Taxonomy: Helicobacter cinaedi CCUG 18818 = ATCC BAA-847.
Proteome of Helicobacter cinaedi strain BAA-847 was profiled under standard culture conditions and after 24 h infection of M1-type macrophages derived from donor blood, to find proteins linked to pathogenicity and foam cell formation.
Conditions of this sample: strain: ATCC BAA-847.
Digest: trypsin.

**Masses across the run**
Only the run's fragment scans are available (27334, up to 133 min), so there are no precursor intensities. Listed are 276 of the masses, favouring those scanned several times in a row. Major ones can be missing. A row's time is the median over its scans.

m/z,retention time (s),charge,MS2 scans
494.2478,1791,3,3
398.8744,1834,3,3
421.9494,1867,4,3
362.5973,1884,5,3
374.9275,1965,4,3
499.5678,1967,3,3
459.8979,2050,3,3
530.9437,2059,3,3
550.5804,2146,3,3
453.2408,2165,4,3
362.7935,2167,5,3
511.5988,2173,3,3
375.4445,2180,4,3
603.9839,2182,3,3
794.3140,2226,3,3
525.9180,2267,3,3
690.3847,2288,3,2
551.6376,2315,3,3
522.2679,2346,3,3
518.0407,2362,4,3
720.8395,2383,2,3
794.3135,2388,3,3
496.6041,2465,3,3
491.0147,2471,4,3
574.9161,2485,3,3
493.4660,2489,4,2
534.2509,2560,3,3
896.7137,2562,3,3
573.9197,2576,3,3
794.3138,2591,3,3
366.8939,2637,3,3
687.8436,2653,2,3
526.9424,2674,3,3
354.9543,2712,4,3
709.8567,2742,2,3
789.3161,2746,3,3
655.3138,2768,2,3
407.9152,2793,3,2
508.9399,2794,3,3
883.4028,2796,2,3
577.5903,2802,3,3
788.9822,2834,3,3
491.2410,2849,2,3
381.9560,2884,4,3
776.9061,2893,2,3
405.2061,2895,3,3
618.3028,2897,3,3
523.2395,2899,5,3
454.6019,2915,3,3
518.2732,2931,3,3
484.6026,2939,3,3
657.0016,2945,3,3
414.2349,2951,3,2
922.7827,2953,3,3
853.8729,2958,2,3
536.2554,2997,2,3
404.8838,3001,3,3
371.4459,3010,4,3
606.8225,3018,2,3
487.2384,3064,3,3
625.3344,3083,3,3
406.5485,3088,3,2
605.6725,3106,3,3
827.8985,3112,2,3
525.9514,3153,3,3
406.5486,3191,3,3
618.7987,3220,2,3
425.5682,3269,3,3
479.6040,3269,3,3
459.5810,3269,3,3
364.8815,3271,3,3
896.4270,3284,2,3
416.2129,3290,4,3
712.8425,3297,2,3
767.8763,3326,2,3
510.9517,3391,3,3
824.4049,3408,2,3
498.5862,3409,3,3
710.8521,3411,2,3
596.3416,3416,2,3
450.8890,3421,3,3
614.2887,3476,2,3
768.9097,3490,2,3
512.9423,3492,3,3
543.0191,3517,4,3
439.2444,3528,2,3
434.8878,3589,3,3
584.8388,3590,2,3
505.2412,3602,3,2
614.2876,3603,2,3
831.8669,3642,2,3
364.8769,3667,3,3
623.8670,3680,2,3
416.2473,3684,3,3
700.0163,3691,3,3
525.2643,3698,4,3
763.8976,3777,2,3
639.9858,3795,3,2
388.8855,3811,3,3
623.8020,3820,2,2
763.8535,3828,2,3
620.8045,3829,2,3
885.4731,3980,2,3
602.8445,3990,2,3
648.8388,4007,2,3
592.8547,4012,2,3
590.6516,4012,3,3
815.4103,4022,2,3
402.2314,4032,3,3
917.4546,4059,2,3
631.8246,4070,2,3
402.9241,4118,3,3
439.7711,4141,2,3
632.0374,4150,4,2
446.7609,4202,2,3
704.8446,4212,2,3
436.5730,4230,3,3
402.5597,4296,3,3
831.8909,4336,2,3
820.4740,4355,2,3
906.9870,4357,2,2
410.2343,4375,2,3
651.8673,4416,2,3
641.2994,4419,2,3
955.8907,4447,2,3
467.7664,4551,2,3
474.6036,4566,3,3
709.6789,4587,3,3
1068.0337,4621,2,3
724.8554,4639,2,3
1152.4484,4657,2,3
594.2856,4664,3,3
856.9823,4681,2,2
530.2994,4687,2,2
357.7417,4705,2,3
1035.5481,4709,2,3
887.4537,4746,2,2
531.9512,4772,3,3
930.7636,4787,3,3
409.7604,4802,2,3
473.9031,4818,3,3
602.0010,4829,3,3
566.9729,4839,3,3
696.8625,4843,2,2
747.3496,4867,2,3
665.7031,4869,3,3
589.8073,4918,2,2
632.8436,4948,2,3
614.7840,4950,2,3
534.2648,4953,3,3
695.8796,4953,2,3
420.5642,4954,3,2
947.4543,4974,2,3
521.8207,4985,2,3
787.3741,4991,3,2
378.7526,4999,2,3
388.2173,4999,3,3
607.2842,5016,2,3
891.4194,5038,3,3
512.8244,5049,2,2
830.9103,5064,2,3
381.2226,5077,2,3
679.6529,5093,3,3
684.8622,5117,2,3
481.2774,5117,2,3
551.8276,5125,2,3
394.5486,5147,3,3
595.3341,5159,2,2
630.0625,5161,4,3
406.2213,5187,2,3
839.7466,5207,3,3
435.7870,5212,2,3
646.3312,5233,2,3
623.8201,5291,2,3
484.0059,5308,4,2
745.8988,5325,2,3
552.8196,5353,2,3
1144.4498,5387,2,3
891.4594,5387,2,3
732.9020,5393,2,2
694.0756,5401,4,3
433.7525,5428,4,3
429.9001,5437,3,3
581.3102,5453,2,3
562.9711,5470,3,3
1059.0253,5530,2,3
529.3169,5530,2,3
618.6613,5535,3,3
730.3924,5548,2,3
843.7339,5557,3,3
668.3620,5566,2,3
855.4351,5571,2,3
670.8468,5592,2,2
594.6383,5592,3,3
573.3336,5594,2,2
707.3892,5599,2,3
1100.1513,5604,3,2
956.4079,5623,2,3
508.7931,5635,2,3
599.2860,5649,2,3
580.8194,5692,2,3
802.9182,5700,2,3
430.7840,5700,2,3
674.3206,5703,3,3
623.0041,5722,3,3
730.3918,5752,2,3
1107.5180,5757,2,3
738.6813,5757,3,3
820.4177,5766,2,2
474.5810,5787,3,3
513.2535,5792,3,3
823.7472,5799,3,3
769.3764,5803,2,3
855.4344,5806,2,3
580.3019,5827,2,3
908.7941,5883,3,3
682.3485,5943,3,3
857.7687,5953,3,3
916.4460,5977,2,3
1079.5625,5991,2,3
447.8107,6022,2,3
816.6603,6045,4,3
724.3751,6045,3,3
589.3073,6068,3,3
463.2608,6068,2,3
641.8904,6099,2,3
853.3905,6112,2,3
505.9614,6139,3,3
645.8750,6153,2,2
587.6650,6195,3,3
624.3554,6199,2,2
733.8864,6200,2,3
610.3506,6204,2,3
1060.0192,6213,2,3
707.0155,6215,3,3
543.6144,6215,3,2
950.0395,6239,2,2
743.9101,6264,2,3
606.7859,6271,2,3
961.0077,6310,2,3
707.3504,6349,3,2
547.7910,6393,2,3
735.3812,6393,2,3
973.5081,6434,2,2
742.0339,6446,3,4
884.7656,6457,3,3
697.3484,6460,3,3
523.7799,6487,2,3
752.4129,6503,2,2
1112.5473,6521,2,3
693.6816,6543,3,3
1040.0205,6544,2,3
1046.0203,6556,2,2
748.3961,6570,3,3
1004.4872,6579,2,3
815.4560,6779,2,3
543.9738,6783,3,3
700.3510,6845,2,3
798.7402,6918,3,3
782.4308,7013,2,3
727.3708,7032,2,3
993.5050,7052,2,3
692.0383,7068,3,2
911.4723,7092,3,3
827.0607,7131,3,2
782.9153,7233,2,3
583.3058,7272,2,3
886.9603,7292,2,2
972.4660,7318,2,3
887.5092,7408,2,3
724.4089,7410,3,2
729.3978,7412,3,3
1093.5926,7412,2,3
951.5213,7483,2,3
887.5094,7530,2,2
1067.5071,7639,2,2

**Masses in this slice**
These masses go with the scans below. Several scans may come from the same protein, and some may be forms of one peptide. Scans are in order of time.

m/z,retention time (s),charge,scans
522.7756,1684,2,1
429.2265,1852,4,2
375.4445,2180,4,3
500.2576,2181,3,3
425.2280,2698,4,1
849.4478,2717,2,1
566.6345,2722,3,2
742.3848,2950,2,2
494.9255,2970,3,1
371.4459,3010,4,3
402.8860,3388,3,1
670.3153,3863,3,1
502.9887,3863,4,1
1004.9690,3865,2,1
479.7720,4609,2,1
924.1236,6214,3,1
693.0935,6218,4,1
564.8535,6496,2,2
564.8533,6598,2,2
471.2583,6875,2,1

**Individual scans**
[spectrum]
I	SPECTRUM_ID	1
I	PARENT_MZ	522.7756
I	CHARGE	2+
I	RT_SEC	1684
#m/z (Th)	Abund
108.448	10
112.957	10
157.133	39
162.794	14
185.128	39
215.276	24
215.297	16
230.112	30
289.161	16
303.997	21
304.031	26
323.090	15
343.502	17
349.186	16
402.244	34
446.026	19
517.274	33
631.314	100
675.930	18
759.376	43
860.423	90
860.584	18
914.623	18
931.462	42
Peak labels: y2 289.161; y3 402.244; y4 517.274; y5 631.314; y6 759.376; y7 860.423; y8 931.462; b2 185.128; a2 157.133; internal-TQ 230.112
Candidates:
#1 IATQNDINR, probability 0.99

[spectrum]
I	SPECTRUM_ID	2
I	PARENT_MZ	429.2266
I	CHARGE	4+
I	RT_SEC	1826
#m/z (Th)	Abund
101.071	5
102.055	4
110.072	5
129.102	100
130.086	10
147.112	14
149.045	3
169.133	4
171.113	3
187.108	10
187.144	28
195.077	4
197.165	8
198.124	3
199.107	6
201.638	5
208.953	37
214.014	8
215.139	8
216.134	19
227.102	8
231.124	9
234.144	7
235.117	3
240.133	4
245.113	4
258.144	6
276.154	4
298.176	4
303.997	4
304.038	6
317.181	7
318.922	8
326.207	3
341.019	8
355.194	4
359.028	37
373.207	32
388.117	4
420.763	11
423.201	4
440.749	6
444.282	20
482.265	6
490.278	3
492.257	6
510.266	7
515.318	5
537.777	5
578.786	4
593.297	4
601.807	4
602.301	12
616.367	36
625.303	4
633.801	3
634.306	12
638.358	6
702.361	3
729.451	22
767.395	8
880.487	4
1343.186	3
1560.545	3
Peak labels: y1 147.112; y2 276.154; y3 373.207; y3^2+ 187.108; y4 510.266; y5 638.358; y7 880.487; y7^2+ 440.749; y9^2+ 578.786; b2 216.134; b3 317.181; y1-H2O 129.102; y1-NH3 130.086; y2-H2O 258.144; y3-H2O 355.194; y4-H2O 492.257; y10-NH3^2+ 634.306; b2-H2O 198.124; b2-NH3 199.107; imm(Q) 101.071; imm(E) 102.055; imm(H) 110.072
Candidates:
#1 SKTLQEM[+15.9949]LEKHPEK, probability 0.99

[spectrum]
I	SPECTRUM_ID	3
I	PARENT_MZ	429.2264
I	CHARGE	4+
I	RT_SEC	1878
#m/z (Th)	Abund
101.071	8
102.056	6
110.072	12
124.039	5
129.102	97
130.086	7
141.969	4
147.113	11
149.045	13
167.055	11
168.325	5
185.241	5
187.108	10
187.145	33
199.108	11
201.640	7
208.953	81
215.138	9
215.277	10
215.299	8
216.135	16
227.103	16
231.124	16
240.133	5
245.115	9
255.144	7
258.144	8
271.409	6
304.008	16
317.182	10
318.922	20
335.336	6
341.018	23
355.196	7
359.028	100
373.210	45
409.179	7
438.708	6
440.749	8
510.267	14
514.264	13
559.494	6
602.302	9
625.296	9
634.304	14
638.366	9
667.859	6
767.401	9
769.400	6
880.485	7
Same precursor as scan 2. The peaks in common include scan 2's b3, y1, y3, y3^2+, y4, y5, y7 and y7^2+.
Peak labels: y1 147.113; y3 373.210; y3^2+ 187.108; y4 510.267; y5 638.366; y6 767.401; y7 880.485; y7^2+ 440.749; y8^2+ 514.264; b2 216.135; b3 317.182; y1-H2O 129.102; y1-NH3 130.086; y2-H2O 258.144; y3-H2O 355.196; y10-NH3^2+ 634.304; b2-NH3 199.108; imm(Q) 101.071; imm(E) 102.056; imm(H) 110.072
Candidates:
#1 SKTLQEM[+15.9949]LEKHPEK, probability 0.99

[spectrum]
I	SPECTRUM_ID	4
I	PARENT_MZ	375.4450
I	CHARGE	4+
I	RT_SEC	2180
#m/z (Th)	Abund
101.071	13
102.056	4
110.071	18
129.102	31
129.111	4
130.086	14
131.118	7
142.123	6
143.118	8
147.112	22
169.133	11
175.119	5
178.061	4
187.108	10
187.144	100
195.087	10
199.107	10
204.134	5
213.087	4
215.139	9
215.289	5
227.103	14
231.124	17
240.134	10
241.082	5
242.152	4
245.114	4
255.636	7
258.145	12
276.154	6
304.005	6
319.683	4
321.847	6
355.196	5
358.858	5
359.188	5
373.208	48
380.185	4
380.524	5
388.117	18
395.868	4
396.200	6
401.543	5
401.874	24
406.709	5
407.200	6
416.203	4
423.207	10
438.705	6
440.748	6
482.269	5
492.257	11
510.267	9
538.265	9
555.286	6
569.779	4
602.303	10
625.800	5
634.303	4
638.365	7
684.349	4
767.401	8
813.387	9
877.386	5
Relative to scan 3, the neutral mass is about 215.13 Da lighter. Recurring here: that scan's y1, y3, y3^2+, y4, y5, y6 and y7^2+.
Peak labels: y1 147.112; y2 276.154; y3 373.208; y3^2+ 187.108; y4 510.267; y4^2+ 255.636; y5 638.365; y5^2+ 319.683; y6 767.401; y7^2+ 440.748; b2 215.139; y1-H2O 129.102; y1-NH3 130.086; y2-H2O 258.145; y3-H2O 355.196; y4-H2O 492.257; y9-H2O^2+ 569.779; y10-NH3^2+ 634.303; a2 187.144; internal-PE-CO 199.107; internal-PE 227.103; internal-LQ 242.152; imm(Q) 101.071; imm(E) 102.056; imm(H) 110.071
Candidates:
#1 TLQEM[+15.9949]LEKHPEK, probability 0.99

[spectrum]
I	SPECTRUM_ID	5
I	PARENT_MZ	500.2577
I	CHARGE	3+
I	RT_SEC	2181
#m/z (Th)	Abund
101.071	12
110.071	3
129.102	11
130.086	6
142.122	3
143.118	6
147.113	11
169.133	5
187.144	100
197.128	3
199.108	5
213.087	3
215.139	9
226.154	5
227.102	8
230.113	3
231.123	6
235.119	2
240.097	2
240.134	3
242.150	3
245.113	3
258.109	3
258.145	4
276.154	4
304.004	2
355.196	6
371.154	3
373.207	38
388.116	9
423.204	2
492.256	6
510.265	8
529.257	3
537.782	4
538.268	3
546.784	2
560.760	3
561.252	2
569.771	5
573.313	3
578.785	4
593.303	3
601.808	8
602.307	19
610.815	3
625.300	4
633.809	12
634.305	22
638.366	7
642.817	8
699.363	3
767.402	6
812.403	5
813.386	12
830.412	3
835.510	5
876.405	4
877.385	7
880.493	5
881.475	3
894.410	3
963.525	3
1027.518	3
Same neutral mass as scan 4, at another charge and at about the same time. Recurring here: scan 4's b2, y1, y2, y3, y4, y5 and y6.
Peak labels: y1 147.113; y2 276.154; y3 373.207; y4 510.265; y5 638.366; y6 767.402; y7 880.493; y8 1027.518; y9^2+ 578.785; y10^2+ 642.817; y11^2+ 699.363; b2 215.139; y1-H2O 129.102; y1-NH3 130.086; y2-H2O 258.145; y3-H2O 355.196; y4-H2O 492.256; y8-CH4SO 963.525; y9-CH4SO^2+ 546.784; y10-CH4SO^2+ 610.815; y10-H2O^2+ 633.809; y10-NH3^2+ 634.305; b2-H2O 197.128; a2 187.144; internal-PE-CO 199.108; internal-PE 227.102; internal-QE-CO 230.113; internal-HP 235.119; internal-QE-H2O 240.097; internal-LQ 242.150; internal-QE 258.109; imm(Q) 101.071; imm(H) 110.071
Candidates:
#1 TLQEM[+15.9949]LEKHPEK, probability 0.99

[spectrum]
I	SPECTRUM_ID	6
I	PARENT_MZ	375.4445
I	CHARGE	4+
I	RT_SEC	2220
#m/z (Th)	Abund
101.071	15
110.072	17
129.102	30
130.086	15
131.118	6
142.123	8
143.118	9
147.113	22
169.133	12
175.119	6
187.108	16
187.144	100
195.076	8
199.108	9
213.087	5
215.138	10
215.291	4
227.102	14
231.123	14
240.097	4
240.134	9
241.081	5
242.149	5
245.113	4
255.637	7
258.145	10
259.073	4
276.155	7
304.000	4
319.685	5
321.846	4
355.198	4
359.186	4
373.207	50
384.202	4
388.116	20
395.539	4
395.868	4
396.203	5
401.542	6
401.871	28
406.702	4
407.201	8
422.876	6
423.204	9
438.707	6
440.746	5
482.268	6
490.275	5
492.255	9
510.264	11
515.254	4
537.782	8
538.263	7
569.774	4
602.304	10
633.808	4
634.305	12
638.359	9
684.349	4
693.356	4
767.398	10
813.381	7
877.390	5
The same precursor as scan 4. The peaks in common include scan 4's y3, y3^2+, y4, y4^2+, y5, y5^2+, y6 and y7^2+.
Peak labels: y1 147.113; y2 276.155; y3 373.207; y3^2+ 187.108; y4 510.264; y4^2+ 255.637; y5 638.359; y5^2+ 319.685; y6 767.398; y6^2+ 384.202; y7^2+ 440.746; b2 215.138; y1-H2O 129.102; y1-NH3 130.086; y2-H2O 258.145; y3-H2O 355.198; y4-H2O 492.255; y9-H2O^2+ 569.774; y10-H2O^2+ 633.808; y10-NH3^2+ 634.305; a2 187.144; internal-PE-CO 199.108; internal-PE 227.102; internal-LQ 242.149; imm(Q) 101.071; imm(H) 110.072
Candidates:
#1 TLQEM[+15.9949]LEKHPEK, probability 0.99

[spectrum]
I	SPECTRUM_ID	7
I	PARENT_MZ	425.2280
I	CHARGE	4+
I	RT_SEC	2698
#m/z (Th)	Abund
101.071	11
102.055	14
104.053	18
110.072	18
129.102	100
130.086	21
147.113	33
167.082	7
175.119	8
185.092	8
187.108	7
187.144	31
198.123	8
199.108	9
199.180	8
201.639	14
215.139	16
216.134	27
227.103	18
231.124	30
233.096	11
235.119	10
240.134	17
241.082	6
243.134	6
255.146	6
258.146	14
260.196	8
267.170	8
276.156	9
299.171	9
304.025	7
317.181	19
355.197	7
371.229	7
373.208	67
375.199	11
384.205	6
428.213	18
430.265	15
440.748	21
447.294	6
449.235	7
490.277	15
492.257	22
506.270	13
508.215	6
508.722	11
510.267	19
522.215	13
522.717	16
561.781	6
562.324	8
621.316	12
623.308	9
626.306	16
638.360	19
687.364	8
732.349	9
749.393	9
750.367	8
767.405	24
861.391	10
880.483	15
Compared with scan 3, the neutral mass is about 15.99 Da lighter. The peaks in common include that scan's y1, y3, y3^2+, y4, y5, y6, y7 and y7^2+. Shifted by that mass, divided by the ion's charge: scan 3's y8^2+ to 506.270.
Peak labels: y1 147.113; y2 276.156; y3 373.208; y3^2+ 187.108; y4 510.267; y5 638.360; y6 767.405; y6^2+ 384.205; y7 880.483; y7^2+ 440.748; y8^2+ 506.270; b2 216.134; b3 317.181; b4 430.265; b6 687.364; y1-H2O 129.102; y1-NH3 130.086; y2-H2O 258.146; y3-H2O 355.197; y4-H2O 492.257; y6-H2O 749.393; y6-NH3 750.367; y6-H2O^2+ 375.199; y9-H2O^2+ 561.781; y10-NH3^2+ 626.306; b2-H2O 198.123; b2-NH3 199.108; b3-H2O 299.171; internal-TL-CO 187.144; internal-TL 215.139; internal-PE 227.103; internal-HP 235.119; internal-LE 243.134; internal-LEK 371.229; imm(Q) 101.071; imm(E) 102.055; imm(M) 104.053; imm(H) 110.072
Candidates:
#1 SKTLQEMLEKHPEK, probability 0.99

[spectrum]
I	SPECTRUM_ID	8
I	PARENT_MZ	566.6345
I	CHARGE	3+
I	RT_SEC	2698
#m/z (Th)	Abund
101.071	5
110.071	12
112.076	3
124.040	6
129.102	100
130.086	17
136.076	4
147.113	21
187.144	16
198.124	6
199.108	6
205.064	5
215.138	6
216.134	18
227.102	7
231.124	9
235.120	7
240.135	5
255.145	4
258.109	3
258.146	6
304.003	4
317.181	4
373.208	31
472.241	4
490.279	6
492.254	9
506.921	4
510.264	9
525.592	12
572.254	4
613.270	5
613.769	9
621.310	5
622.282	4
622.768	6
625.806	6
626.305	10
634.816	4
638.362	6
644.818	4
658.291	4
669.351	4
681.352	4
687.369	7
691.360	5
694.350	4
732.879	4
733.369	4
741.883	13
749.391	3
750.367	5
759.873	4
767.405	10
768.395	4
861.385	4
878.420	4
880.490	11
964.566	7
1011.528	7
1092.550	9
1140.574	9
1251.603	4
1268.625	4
The same neutral mass as scan 7, at another charge and at about the same time. Recurring here: that scan's b3, b6, y1, y3, y4, y5, y6 and y7.
Peak labels: y1 147.113; y3 373.208; y4 510.264; y5 638.362; y6 767.405; y7 880.490; y8 1011.528; y9 1140.574; y10 1268.625; y10^2+ 634.816; y11^2+ 691.360; y12^2+ 741.883; b2 216.134; b3 317.181; b6 687.369; y1-H2O 129.102; y1-NH3 130.086; y2-H2O 258.146; y4-H2O 492.254; y6-H2O 749.391; y10-NH3 1251.603; y10-NH3^2+ 626.305; y12-H2O^2+ 732.879; y12-NH3^2+ 733.369; b2-H2O 198.124; b2-NH3 199.108; b6-H2O 669.351; internal-TL-CO 187.144; internal-TL 215.138; internal-PE 227.102; internal-HP 235.120; internal-QE 258.109; internal-TLQE 472.241; imm(Q) 101.071; imm(H) 110.071
Candidates:
#1 SKTLQEMLEKHPEK, probability 0.99

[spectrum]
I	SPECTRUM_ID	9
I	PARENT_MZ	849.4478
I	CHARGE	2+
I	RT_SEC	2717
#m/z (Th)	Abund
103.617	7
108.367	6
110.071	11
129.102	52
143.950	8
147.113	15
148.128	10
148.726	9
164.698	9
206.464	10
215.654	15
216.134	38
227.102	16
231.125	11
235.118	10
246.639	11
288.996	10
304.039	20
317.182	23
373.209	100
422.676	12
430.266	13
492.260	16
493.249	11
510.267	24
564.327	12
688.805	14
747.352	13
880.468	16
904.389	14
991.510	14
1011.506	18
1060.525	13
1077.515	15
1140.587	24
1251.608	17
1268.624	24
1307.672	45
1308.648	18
Same neutral mass as scan 8, at another charge and at about the same time. The peaks in common include scan 8's b2, b3, y1, y3, y4, y9 and y10.
Peak labels: y1 147.113; y3 373.209; y4 510.267; y9 1140.587; y10 1268.624; b2 216.134; b3 317.182; b4 430.266; b9 1060.525; y1-H2O 129.102; y4-H2O 492.260; y10-NH3 1251.608; b11-H2O 1307.672; b11-NH3 1308.648; internal-PE 227.102; internal-HP 235.118; imm(H) 110.071
Candidates:
#1 SKTLQEMLEKHPEK, probability 0.99

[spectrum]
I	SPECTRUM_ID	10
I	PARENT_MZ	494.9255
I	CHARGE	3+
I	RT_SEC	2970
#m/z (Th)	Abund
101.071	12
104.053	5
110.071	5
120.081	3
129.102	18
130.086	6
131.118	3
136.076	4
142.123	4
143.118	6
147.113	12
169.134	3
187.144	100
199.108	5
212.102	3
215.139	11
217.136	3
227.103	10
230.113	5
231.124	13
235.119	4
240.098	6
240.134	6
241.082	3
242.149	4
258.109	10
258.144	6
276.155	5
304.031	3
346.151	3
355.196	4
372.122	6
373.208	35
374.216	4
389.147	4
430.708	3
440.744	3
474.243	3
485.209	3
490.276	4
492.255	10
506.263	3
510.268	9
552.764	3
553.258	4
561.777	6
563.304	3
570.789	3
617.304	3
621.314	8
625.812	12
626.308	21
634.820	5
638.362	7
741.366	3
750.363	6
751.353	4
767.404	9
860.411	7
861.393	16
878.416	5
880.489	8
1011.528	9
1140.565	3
Relative to scan 6, the neutral mass is about 15.99 Da lighter. The peaks in common include scan 6's b2, y1, y2, y3, y4, y5, y6 and y7^2+.
Peak labels: y1 147.113; y2 276.155; y3 373.208; y4 510.268; y5 638.362; y6 767.404; y7 880.489; y7^2+ 440.744; y8 1011.528; y8^2+ 506.263; y9 1140.565; y9^2+ 570.789; y10^2+ 634.820; b2 215.139; y1-H2O 129.102; y1-NH3 130.086; y2-H2O 258.144; y3-H2O 355.196; y4-H2O 492.255; y10-H2O^2+ 625.812; y10-NH3^2+ 626.308; a2 187.144; internal-PE-CO 199.108; internal-PE 227.103; internal-QE-CO 230.113; internal-HP 235.119; internal-QE-H2O 240.098; internal-LQ 242.149; internal-QE 258.109; internal-QEM 389.147; imm(Q) 101.071; imm(M) 104.053; imm(H) 110.071
Candidates:
#1 TLQEMLEKHPEK, probability 0.99

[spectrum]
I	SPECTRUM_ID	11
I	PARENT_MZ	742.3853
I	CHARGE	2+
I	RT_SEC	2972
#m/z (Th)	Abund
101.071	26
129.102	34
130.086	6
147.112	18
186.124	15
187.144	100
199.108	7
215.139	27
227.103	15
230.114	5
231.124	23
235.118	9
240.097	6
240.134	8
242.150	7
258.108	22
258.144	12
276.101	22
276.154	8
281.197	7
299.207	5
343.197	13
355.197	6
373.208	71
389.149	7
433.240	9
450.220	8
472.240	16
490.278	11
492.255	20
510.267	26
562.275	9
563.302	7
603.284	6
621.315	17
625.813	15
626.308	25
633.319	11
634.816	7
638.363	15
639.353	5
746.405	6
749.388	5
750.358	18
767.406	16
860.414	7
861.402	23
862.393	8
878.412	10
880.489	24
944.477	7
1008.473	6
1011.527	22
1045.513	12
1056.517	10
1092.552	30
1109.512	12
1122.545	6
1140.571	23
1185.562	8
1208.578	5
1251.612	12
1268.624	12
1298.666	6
Peak labels: y1 147.112; y2 276.154; y3 373.208; y4 510.267; y5 638.363; y6 767.406; y7 880.489; y8 1011.527; y9 1140.571; y10 1268.624; y10^2+ 634.816; b2 215.139; b3 343.197; b4 472.240; b5 603.284; y1-H2O 129.102; y1-NH3 130.086; y2-H2O 258.144; y3-H2O 355.197; y4-H2O 492.255; y6-H2O 749.388; y9-NH3^2+ 562.275; y10-NH3 1251.612; y10-H2O^2+ 625.813; y10-NH3^2+ 626.308; b9-H2O 1092.552; a2 187.144; internal-PE-CO 199.108; internal-PE 227.103; internal-QE-CO 230.114; internal-HP 235.118; internal-QE-H2O 240.097; internal-LQ 242.150; internal-QE 258.108; internal-QEM 389.149; imm(Q) 101.071
Candidates:
#1 TLQEMLEKHPEK as its M+1 isotope, probability 0.99

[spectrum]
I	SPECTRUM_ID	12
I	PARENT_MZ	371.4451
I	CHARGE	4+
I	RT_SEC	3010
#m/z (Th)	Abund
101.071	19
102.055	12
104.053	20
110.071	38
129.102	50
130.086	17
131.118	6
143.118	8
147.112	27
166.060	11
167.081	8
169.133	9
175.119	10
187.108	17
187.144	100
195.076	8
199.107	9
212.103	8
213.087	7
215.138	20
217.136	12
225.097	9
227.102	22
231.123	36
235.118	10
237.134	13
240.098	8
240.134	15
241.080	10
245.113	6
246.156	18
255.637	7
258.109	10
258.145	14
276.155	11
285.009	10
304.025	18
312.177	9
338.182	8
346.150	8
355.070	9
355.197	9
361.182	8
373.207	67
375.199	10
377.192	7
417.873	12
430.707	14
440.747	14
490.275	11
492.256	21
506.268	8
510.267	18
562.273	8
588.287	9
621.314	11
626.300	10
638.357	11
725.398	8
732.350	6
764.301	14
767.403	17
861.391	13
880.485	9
Same neutral mass as scan 10, in a different charge state. Shared peaks include that scan's y2, y3, y4, y5, y6, y7, y7^2+ and y8^2+.
Peak labels: y1 147.112; y2 276.155; y3 373.207; y3^2+ 187.108; y4 510.267; y4^2+ 255.637; y5 638.357; y6 767.403; y7 880.485; y7^2+ 440.747; y8^2+ 506.268; b2 215.138; y1-H2O 129.102; y1-NH3 130.086; y2-H2O 258.145; y3-H2O 355.197; y4-H2O 492.256; y6-H2O^2+ 375.199; y9-NH3^2+ 562.273; y10-NH3^2+ 626.300; a2 187.144; internal-PE-CO 199.107; internal-PE 227.102; internal-HP 235.118; internal-QE-H2O 240.098; internal-QE 258.109; imm(Q) 101.071; imm(E) 102.055; imm(M) 104.053; imm(H) 110.071
Candidates:
#1 TLQEMLEKHPEK, probability 0.99

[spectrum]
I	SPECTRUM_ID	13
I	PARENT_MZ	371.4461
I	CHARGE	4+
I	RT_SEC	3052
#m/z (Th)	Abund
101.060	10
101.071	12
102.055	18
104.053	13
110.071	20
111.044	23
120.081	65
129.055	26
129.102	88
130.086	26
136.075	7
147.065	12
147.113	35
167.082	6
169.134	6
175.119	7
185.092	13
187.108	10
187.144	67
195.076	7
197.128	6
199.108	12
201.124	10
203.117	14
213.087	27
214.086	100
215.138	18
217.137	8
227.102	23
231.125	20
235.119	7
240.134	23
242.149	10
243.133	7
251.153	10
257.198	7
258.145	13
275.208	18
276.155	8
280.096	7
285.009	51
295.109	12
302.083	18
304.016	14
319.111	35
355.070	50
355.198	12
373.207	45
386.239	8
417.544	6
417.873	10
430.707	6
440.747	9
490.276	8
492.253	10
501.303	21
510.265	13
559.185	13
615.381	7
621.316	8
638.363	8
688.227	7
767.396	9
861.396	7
Same neutral mass as scan 10, in a different charge state. The peaks in common include that scan's b2, y1, y2, y3, y4, y5, y6 and y7^2+.
Peak labels: y1 147.113; y2 276.155; y3 373.207; y3^2+ 187.108; y4 510.265; y5 638.363; y6 767.396; y7^2+ 440.747; b2 215.138; y1-H2O 129.102; y1-NH3 130.086; y2-H2O 258.145; y3-H2O 355.198; y4-H2O 492.253; b2-H2O 197.128; a2 187.144; imm(Q) 101.071; imm(E) 102.055; imm(M) 104.053; imm(H) 110.071
Candidates:
#1 TLQEMLEKHPEK, probability 0.99

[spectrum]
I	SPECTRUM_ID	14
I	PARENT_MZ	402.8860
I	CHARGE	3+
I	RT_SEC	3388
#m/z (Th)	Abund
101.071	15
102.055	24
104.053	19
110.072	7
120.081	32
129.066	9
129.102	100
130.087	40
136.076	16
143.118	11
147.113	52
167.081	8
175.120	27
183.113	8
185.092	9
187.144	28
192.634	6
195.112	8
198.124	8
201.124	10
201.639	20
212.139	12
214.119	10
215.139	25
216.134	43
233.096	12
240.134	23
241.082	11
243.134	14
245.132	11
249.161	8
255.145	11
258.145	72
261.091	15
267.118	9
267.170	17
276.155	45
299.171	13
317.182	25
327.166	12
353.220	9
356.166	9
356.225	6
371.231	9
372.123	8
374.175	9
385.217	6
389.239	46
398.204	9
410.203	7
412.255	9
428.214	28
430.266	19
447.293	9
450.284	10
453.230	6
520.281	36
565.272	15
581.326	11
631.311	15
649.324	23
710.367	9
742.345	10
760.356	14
Compared with scan 9, this peptide measures about 491.24 Da lighter. Shared peaks include that scan's b2, b3, b4 and y1.
Peak labels: y1 147.113; y2 276.155; y3 389.239; y4 520.281; y5 649.324; b2 216.134; b3 317.182; b4 430.266; y1-H2O 129.102; y1-NH3 130.087; y2-H2O 258.145; y3-H2O 371.231; y5-H2O 631.311; y6-NH3 760.356; b2-H2O 198.124; b3-H2O 299.171; b4-H2O 412.255; internal-TL-CO 187.144; internal-TL 215.139; internal-EM-CO 233.096; internal-LE 243.134; internal-ML 245.132; internal-EM 261.091; internal-EML-H2O 356.166; internal-EML 374.175; imm(Q) 101.071; imm(E) 102.055; imm(M) 104.053
Candidates:
#1 SKTLQEMLEK, probability 0.99

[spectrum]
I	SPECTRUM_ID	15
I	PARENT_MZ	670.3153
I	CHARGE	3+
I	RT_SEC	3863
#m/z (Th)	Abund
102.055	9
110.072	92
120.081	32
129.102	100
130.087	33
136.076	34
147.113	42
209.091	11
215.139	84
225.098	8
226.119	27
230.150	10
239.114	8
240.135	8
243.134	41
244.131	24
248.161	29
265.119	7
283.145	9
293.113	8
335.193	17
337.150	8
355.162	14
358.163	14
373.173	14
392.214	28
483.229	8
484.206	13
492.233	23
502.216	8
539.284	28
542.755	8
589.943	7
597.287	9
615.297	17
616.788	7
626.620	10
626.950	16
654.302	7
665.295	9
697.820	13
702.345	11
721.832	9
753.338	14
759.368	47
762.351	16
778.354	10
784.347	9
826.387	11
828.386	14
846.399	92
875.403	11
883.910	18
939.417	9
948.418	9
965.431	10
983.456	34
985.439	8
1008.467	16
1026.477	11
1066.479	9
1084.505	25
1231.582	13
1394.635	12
Peak labels: y1 147.113; y2 248.161; y3 335.193; y4 392.214; y5 539.284; y6 702.345; y7 759.368; y8 846.399; y9 983.456; y9^2+ 492.233; y10 1084.505; y10^2+ 542.755; y11 1231.582; y12 1394.635; y12^2+ 697.820; y13^2+ 762.351; y14^2+ 826.387; y15^2+ 883.910; y16^2+ 948.418; b2 243.134; b3 358.163; b5 615.297; b6 778.354; b8 1026.477; b11^2+ 654.302; y1-H2O 129.102; y1-NH3 130.087; y2-H2O 230.150; y8-H2O 828.386; y9-H2O^2+ 483.229; y13-H2O^2+ 753.338; y16-H2O^2+ 939.417; b5-H2O 597.287; b8-H2O 1008.467; b10-H2O^2+ 616.788; a2 215.139; internal-HS 225.098; internal-TH 239.114; internal-DK 244.131; internal-EY-CO 265.119; internal-EY 293.113; internal-EDK-H2O 355.162; internal-EDK 373.173; internal-EDKE 502.216; imm(E) 102.055; imm(H) 110.072; imm(F) 120.081; imm(Y) 136.076
Candidates:
#1 LEDKEYFTHSGYFGSTK, probability 0.99

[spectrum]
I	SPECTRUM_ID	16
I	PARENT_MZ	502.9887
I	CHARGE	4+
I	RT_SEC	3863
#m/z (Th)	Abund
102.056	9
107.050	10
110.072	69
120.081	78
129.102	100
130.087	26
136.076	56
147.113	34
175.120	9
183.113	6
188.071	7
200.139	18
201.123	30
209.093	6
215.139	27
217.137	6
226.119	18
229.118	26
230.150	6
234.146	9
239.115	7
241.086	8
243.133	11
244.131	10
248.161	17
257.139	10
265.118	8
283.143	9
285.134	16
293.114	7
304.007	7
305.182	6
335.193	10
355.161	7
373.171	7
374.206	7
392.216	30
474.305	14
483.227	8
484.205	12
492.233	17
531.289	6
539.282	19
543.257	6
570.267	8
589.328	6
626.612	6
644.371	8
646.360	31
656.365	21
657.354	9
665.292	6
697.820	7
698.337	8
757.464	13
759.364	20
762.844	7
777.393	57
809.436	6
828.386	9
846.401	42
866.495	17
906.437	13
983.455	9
The same neutral mass as scan 15, in a different charge state and at about the same time. The peaks in common include scan 15's y3, y4, y5, y7, y8, y9, y9^2+ and y12^2+.
Peak labels: y1 147.113; y2 248.161; y3 335.193; y4 392.216; y5 539.282; y7 759.364; y8 846.401; y9 983.455; y9^2+ 492.233; y12^2+ 697.820; b2 243.133; y1-H2O 129.102; y1-NH3 130.087; y2-H2O 230.150; y4-H2O 374.206; y8-H2O 828.386; y9-H2O^2+ 483.227; a2 215.139; internal-TH 239.115; internal-DK 244.131; internal-EY-CO 265.118; internal-EY 293.114; internal-EDK-H2O 355.161; internal-EDK 373.171; imm(E) 102.056; imm(H) 110.072; imm(F) 120.081; imm(Y) 136.076
Candidates:
#1 LEDKEYFTHSGYFGSTK, probability 0.99
Another precursor seems to contribute: VEMGDLSVR, 2+, precursor 503.26. Ions: y1 175.120; b2 229.118; y4 474.305; y5 589.328; y7 777.393; y8 906.437

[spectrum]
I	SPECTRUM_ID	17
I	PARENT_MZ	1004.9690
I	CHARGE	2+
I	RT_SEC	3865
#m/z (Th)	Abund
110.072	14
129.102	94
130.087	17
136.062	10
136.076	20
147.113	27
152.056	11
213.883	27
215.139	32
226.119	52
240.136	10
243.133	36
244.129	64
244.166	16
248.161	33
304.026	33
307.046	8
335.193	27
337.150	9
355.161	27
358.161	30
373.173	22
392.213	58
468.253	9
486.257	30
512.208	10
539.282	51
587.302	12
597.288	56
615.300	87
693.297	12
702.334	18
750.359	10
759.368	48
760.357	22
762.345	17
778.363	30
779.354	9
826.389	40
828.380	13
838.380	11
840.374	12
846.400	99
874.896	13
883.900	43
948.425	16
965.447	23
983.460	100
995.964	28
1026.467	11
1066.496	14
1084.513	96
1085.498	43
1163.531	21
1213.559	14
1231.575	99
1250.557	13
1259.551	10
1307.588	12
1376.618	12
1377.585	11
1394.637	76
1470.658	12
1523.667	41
The same neutral mass as scan 15, at another charge and at about the same time. Recurring here: that scan's y9, y10, y11, y12, y13^2+, y14^2+, y15^2+ and y16^2+.
Peak labels: y1 147.113; y2 248.161; y3 335.193; y4 392.213; y5 539.282; y7 759.368; y8 846.400; y9 983.460; y10 1084.513; y11 1231.575; y12 1394.637; y13 1523.667; y13^2+ 762.345; y14^2+ 826.389; y15^2+ 883.900; y16^2+ 948.425; b2 243.133; b3 358.161; b4 486.257; b5 615.300; b6 778.363; b8 1026.467; b9 1163.531; b10 1250.557; b11 1307.588; b12 1470.658; y1-H2O 129.102; y1-NH3 130.087; y8-H2O 828.380; y9-H2O 965.447; y10-H2O 1066.496; y11-H2O 1213.559; y12-H2O 1376.618; y15-H2O^2+ 874.896; b5-H2O 597.288; b6-H2O 760.357; a2 215.139; a5 587.302; precursor-H2O^2+ 995.964; internal-DK 244.129; internal-EDK-H2O 355.161; internal-EDK 373.173; imm(H) 110.072; imm(Y) 136.076
Candidates:
#1 LEDKEYFTHSGYFGSTK, probability 0.99

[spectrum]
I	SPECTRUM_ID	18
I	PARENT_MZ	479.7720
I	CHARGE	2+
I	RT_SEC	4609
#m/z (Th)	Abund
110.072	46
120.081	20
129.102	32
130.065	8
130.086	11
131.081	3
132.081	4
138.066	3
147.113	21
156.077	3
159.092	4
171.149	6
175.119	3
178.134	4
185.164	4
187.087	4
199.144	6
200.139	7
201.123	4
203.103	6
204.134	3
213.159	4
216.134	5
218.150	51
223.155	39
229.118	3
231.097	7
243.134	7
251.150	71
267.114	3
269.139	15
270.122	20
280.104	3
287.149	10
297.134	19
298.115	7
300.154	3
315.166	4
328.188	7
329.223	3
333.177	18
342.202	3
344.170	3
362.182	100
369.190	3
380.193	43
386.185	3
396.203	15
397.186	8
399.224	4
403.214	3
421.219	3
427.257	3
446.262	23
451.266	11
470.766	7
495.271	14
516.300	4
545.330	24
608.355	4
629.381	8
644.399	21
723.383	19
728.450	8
Peak labels: y1 147.113; y2 218.150; y3 333.177; y4 446.262; y5 545.330; y6 644.399; y1-H2O 129.102; y1-NH3 130.086; y2-H2O 200.139; y2-NH3 201.123; y3-H2O 315.166; b2-H2O 297.134; b3-H2O 396.203; b3-NH3 397.186; b4-H2O 495.271; b5-H2O 608.355; b6-H2O 723.383; a2 287.149; precursor-H2O^2+ 470.766; internal-LDA 300.154; internal-VLD 328.188; internal-VLDA 399.224; internal-VVLD 427.257; imm(W) 159.092
Candidates:
#1 QWVVLDAK, probability 0.99

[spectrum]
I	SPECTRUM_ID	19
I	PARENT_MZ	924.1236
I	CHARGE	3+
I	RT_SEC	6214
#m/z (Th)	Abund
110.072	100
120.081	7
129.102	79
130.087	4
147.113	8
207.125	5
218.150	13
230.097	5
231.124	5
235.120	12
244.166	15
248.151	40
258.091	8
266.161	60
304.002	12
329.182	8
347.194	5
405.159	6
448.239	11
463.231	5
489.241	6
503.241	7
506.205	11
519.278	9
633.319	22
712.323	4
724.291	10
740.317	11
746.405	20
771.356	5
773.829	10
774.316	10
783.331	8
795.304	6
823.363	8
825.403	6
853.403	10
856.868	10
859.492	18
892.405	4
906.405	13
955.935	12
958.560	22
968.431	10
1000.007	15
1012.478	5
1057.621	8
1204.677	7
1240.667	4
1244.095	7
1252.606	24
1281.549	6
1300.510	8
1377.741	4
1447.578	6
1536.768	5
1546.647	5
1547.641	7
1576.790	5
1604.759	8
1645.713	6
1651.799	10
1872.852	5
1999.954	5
Peak labels: y1 147.113; y2 218.150; y3 347.194; y4 448.239; y5 519.278; y6 633.319; y7 746.405; y8 859.492; y9 958.560; y10 1057.621; y11 1204.677; y14 1536.768; y15 1651.799; y18^2+ 1000.007; y22^2+ 1252.606; b2 266.161; b6 771.356; b8^2+ 503.241; b13^2+ 783.331; b14^2+ 856.868; b15^2+ 906.405; b16^2+ 955.935; b17^2+ 1012.478; y1-H2O 129.102; y1-NH3 130.087; y3-H2O 329.182; y22-NH3^2+ 1244.095; b2-H2O 248.151; b13-H2O 1547.641; b13-H2O^2+ 774.316; internal-PH-CO 207.125; internal-PC[+57.0215]-CO 230.097; internal-PH 235.120; internal-PC[+57.0215] 258.091; internal-PC[+57.0215]F 405.159; internal-PHID 463.231; internal-PC[+57.0215]FT 506.205; internal-PC[+57.0215]FTPH 740.317; imm(H) 110.072; imm(F) 120.081
Candidates:
#1 HKPC[+57.0215]FTPHIDC[+57.0215]GDFVVIINATEAK as its M+1 isotope, probability 0.99

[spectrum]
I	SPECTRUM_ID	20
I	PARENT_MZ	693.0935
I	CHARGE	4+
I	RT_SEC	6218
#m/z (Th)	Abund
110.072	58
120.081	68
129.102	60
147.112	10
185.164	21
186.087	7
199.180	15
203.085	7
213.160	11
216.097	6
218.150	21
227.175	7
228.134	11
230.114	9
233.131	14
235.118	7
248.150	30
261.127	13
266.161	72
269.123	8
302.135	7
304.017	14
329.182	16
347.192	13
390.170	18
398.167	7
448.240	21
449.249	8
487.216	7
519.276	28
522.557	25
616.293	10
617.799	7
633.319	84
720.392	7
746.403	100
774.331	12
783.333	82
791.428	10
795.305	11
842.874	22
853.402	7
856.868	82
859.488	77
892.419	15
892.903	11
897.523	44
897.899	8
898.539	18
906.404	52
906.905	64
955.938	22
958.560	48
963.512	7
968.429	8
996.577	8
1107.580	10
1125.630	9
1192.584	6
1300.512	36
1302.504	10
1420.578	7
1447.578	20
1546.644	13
Peak labels: y1 147.112; y2 218.150; y3 347.192; y4 448.240; y5 519.276; y6 633.319; y7 746.403; y8 859.488; y9 958.560; b2 266.161; b13^2+ 783.333; b13^3+ 522.557; b14^2+ 856.868; b15^2+ 906.404; b16^2+ 955.938; y1-H2O 129.102; y3-H2O 329.182; y6-NH3 616.293; b2-H2O 248.150; b13-H2O^2+ 774.331; internal-VI-CO 185.164; internal-NA 186.087; internal-II-CO 199.180; internal-VI 213.160; internal-II 227.175; internal-IN 228.134; internal-PH 235.118; internal-ATE 302.135; internal-TPHI 449.249; imm(H) 110.072; imm(F) 120.081; b15^2+ M+1 906.905
Candidates:
#1 HKPC[+57.0215]FTPHIDC[+57.0215]GDFVVIINATEAK, probability 0.99

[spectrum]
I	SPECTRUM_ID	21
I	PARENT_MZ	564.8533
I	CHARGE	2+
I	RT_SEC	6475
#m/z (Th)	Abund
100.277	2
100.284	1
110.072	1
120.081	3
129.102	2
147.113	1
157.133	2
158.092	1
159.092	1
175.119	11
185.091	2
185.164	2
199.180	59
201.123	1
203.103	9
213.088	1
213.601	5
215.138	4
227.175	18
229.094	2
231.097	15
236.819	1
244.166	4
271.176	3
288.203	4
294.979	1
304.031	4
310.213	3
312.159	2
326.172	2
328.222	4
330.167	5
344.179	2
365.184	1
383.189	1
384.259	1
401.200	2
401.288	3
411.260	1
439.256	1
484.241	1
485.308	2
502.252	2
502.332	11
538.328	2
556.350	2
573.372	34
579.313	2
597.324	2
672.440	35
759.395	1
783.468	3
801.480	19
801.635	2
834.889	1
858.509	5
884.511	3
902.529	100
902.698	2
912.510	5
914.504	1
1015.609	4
Peak labels: y1 175.119; y2 288.203; y3 401.288; y4 502.332; y5 573.372; y6 672.440; y7 801.480; y8 902.529; y9 1015.609; b2 227.175; b3 328.222; y1-NH3 158.092; y2-NH3 271.176; y3-NH3 384.259; y4-NH3 485.308; y7-H2O 783.468; y8-H2O 884.511; b3-H2O 310.213; b4-H2O 439.256; b5-H2O 538.328; a2 199.180; internal-TE-CO 203.103; internal-TE-H2O 213.088; internal-IT 215.138; internal-TE 231.097; internal-ITE-H2O 326.172; internal-TEV 330.167; internal-ITE 344.179; internal-TEVA 401.200
Candidates:
#1 LITEVATLLR, probability 0.99

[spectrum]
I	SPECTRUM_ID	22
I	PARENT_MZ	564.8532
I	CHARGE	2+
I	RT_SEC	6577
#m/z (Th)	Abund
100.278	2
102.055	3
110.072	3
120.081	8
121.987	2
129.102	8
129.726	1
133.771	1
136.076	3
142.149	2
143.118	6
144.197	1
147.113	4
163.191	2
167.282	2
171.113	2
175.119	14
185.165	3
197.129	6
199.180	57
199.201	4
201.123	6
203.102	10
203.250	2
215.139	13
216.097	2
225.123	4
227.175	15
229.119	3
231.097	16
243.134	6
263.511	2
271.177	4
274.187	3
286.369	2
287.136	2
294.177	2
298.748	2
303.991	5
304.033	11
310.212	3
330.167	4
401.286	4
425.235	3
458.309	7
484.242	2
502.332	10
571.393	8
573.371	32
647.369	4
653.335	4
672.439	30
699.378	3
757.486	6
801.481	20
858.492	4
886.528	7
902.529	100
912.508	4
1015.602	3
The same precursor as scan 21, but 2 min later. Shared peaks include scan 21's b2, y1, y3, y4, y5, y6, y7 and y8.
Peak labels: y1 175.119; y3 401.286; y4 502.332; y5 573.371; y6 672.439; y7 801.481; y8 902.529; b2 227.175; y2-NH3 271.177; b3-H2O 310.212; a2 199.180; internal-VA-CO 143.118; internal-VA 171.113; internal-IT-H2O 197.129; internal-EV-CO 201.123; internal-TE-CO 203.102; internal-IT 215.139; internal-EV 229.119; internal-TE 231.097; internal-TEV 330.167; imm(E) 102.055
Candidates:
#1 LITEVATLLR, probability 0.99

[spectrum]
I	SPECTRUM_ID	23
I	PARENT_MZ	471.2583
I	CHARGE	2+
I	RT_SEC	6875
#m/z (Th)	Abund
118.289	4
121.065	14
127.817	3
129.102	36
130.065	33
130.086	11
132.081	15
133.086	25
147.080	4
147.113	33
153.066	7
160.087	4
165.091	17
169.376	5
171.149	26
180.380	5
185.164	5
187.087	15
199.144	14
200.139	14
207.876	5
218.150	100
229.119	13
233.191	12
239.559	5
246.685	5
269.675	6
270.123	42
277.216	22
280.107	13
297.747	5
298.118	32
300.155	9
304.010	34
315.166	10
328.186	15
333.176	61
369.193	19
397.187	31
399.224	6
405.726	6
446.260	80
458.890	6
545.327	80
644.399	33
Against scan 18, this peptide measures about 17.03 Da lighter. The peaks in common include that scan's y1, y2, y3, y4, y5 and y6.
Peak labels: y1 147.113; y2 218.150; y3 333.176; y4 446.260; y5 545.327; y6 644.399; b2 298.118; b3 397.187; y1-H2O 129.102; y1-NH3 130.086; y2-H2O 200.139; y3-H2O 315.166; b2-H2O 280.107; a2 270.123; a3 369.193; internal-VV-CO 171.149; internal-VV 199.144; internal-LD 229.119; internal-LDA 300.155; internal-VLD 328.186; internal-VLDA 399.224
Candidates:
#1 [-17.0265]-QWVVLDAK, probability 0.99

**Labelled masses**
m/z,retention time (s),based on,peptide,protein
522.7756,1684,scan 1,IATQNDINR,rplM
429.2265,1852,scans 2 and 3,SKTLQEM[+15.9949]LEKHPEK,rplM
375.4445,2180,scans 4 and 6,TLQEM[+15.9949]LEKHPEK,rplM
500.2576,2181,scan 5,TLQEM[+15.9949]LEKHPEK,rplM
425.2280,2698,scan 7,SKTLQEMLEKHPEK,rplM
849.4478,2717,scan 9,SKTLQEMLEKHPEK,rplM
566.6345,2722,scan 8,SKTLQEMLEKHPEK,rplM
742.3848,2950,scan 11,TLQEMLEKHPEK as its M+1 isotope,rplM
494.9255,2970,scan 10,TLQEMLEKHPEK,rplM
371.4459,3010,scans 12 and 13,TLQEMLEKHPEK,rplM
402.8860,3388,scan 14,SKTLQEMLEK,rplM
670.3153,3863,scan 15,LEDKEYFTHSGYFGSTK,rplM
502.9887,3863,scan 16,LEDKEYFTHSGYFGSTK,rplM
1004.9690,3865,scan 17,LEDKEYFTHSGYFGSTK,rplM
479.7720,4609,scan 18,QWVVLDAK,rplM
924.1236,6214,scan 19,HKPC[+57.0215]FTPHIDC[+57.0215]GDFVVIINATEAK as its M+1 isotope,rplM
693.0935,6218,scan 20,HKPC[+57.0215]FTPHIDC[+57.0215]GDFVVIINATEAK,rplM
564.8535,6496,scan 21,LITEVATLLR,rplM
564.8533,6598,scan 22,LITEVATLLR,rplM
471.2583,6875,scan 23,[-17.0265]-QWVVLDAK,rplM

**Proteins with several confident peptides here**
- Scans 1, 2, 3, 4, 5, 6, 7, 8, 9, 10, 11, 12, 13, 14, 15, 16, 17, 18, 19, 20, 21, 22 and 23: 8 peptides of Large ribosomal subunit protein uL13 (rplM, A0AAI8QGS1). These scans cover residues 6-22, 29-38, 41-64 and 70-100 of its 142 residues.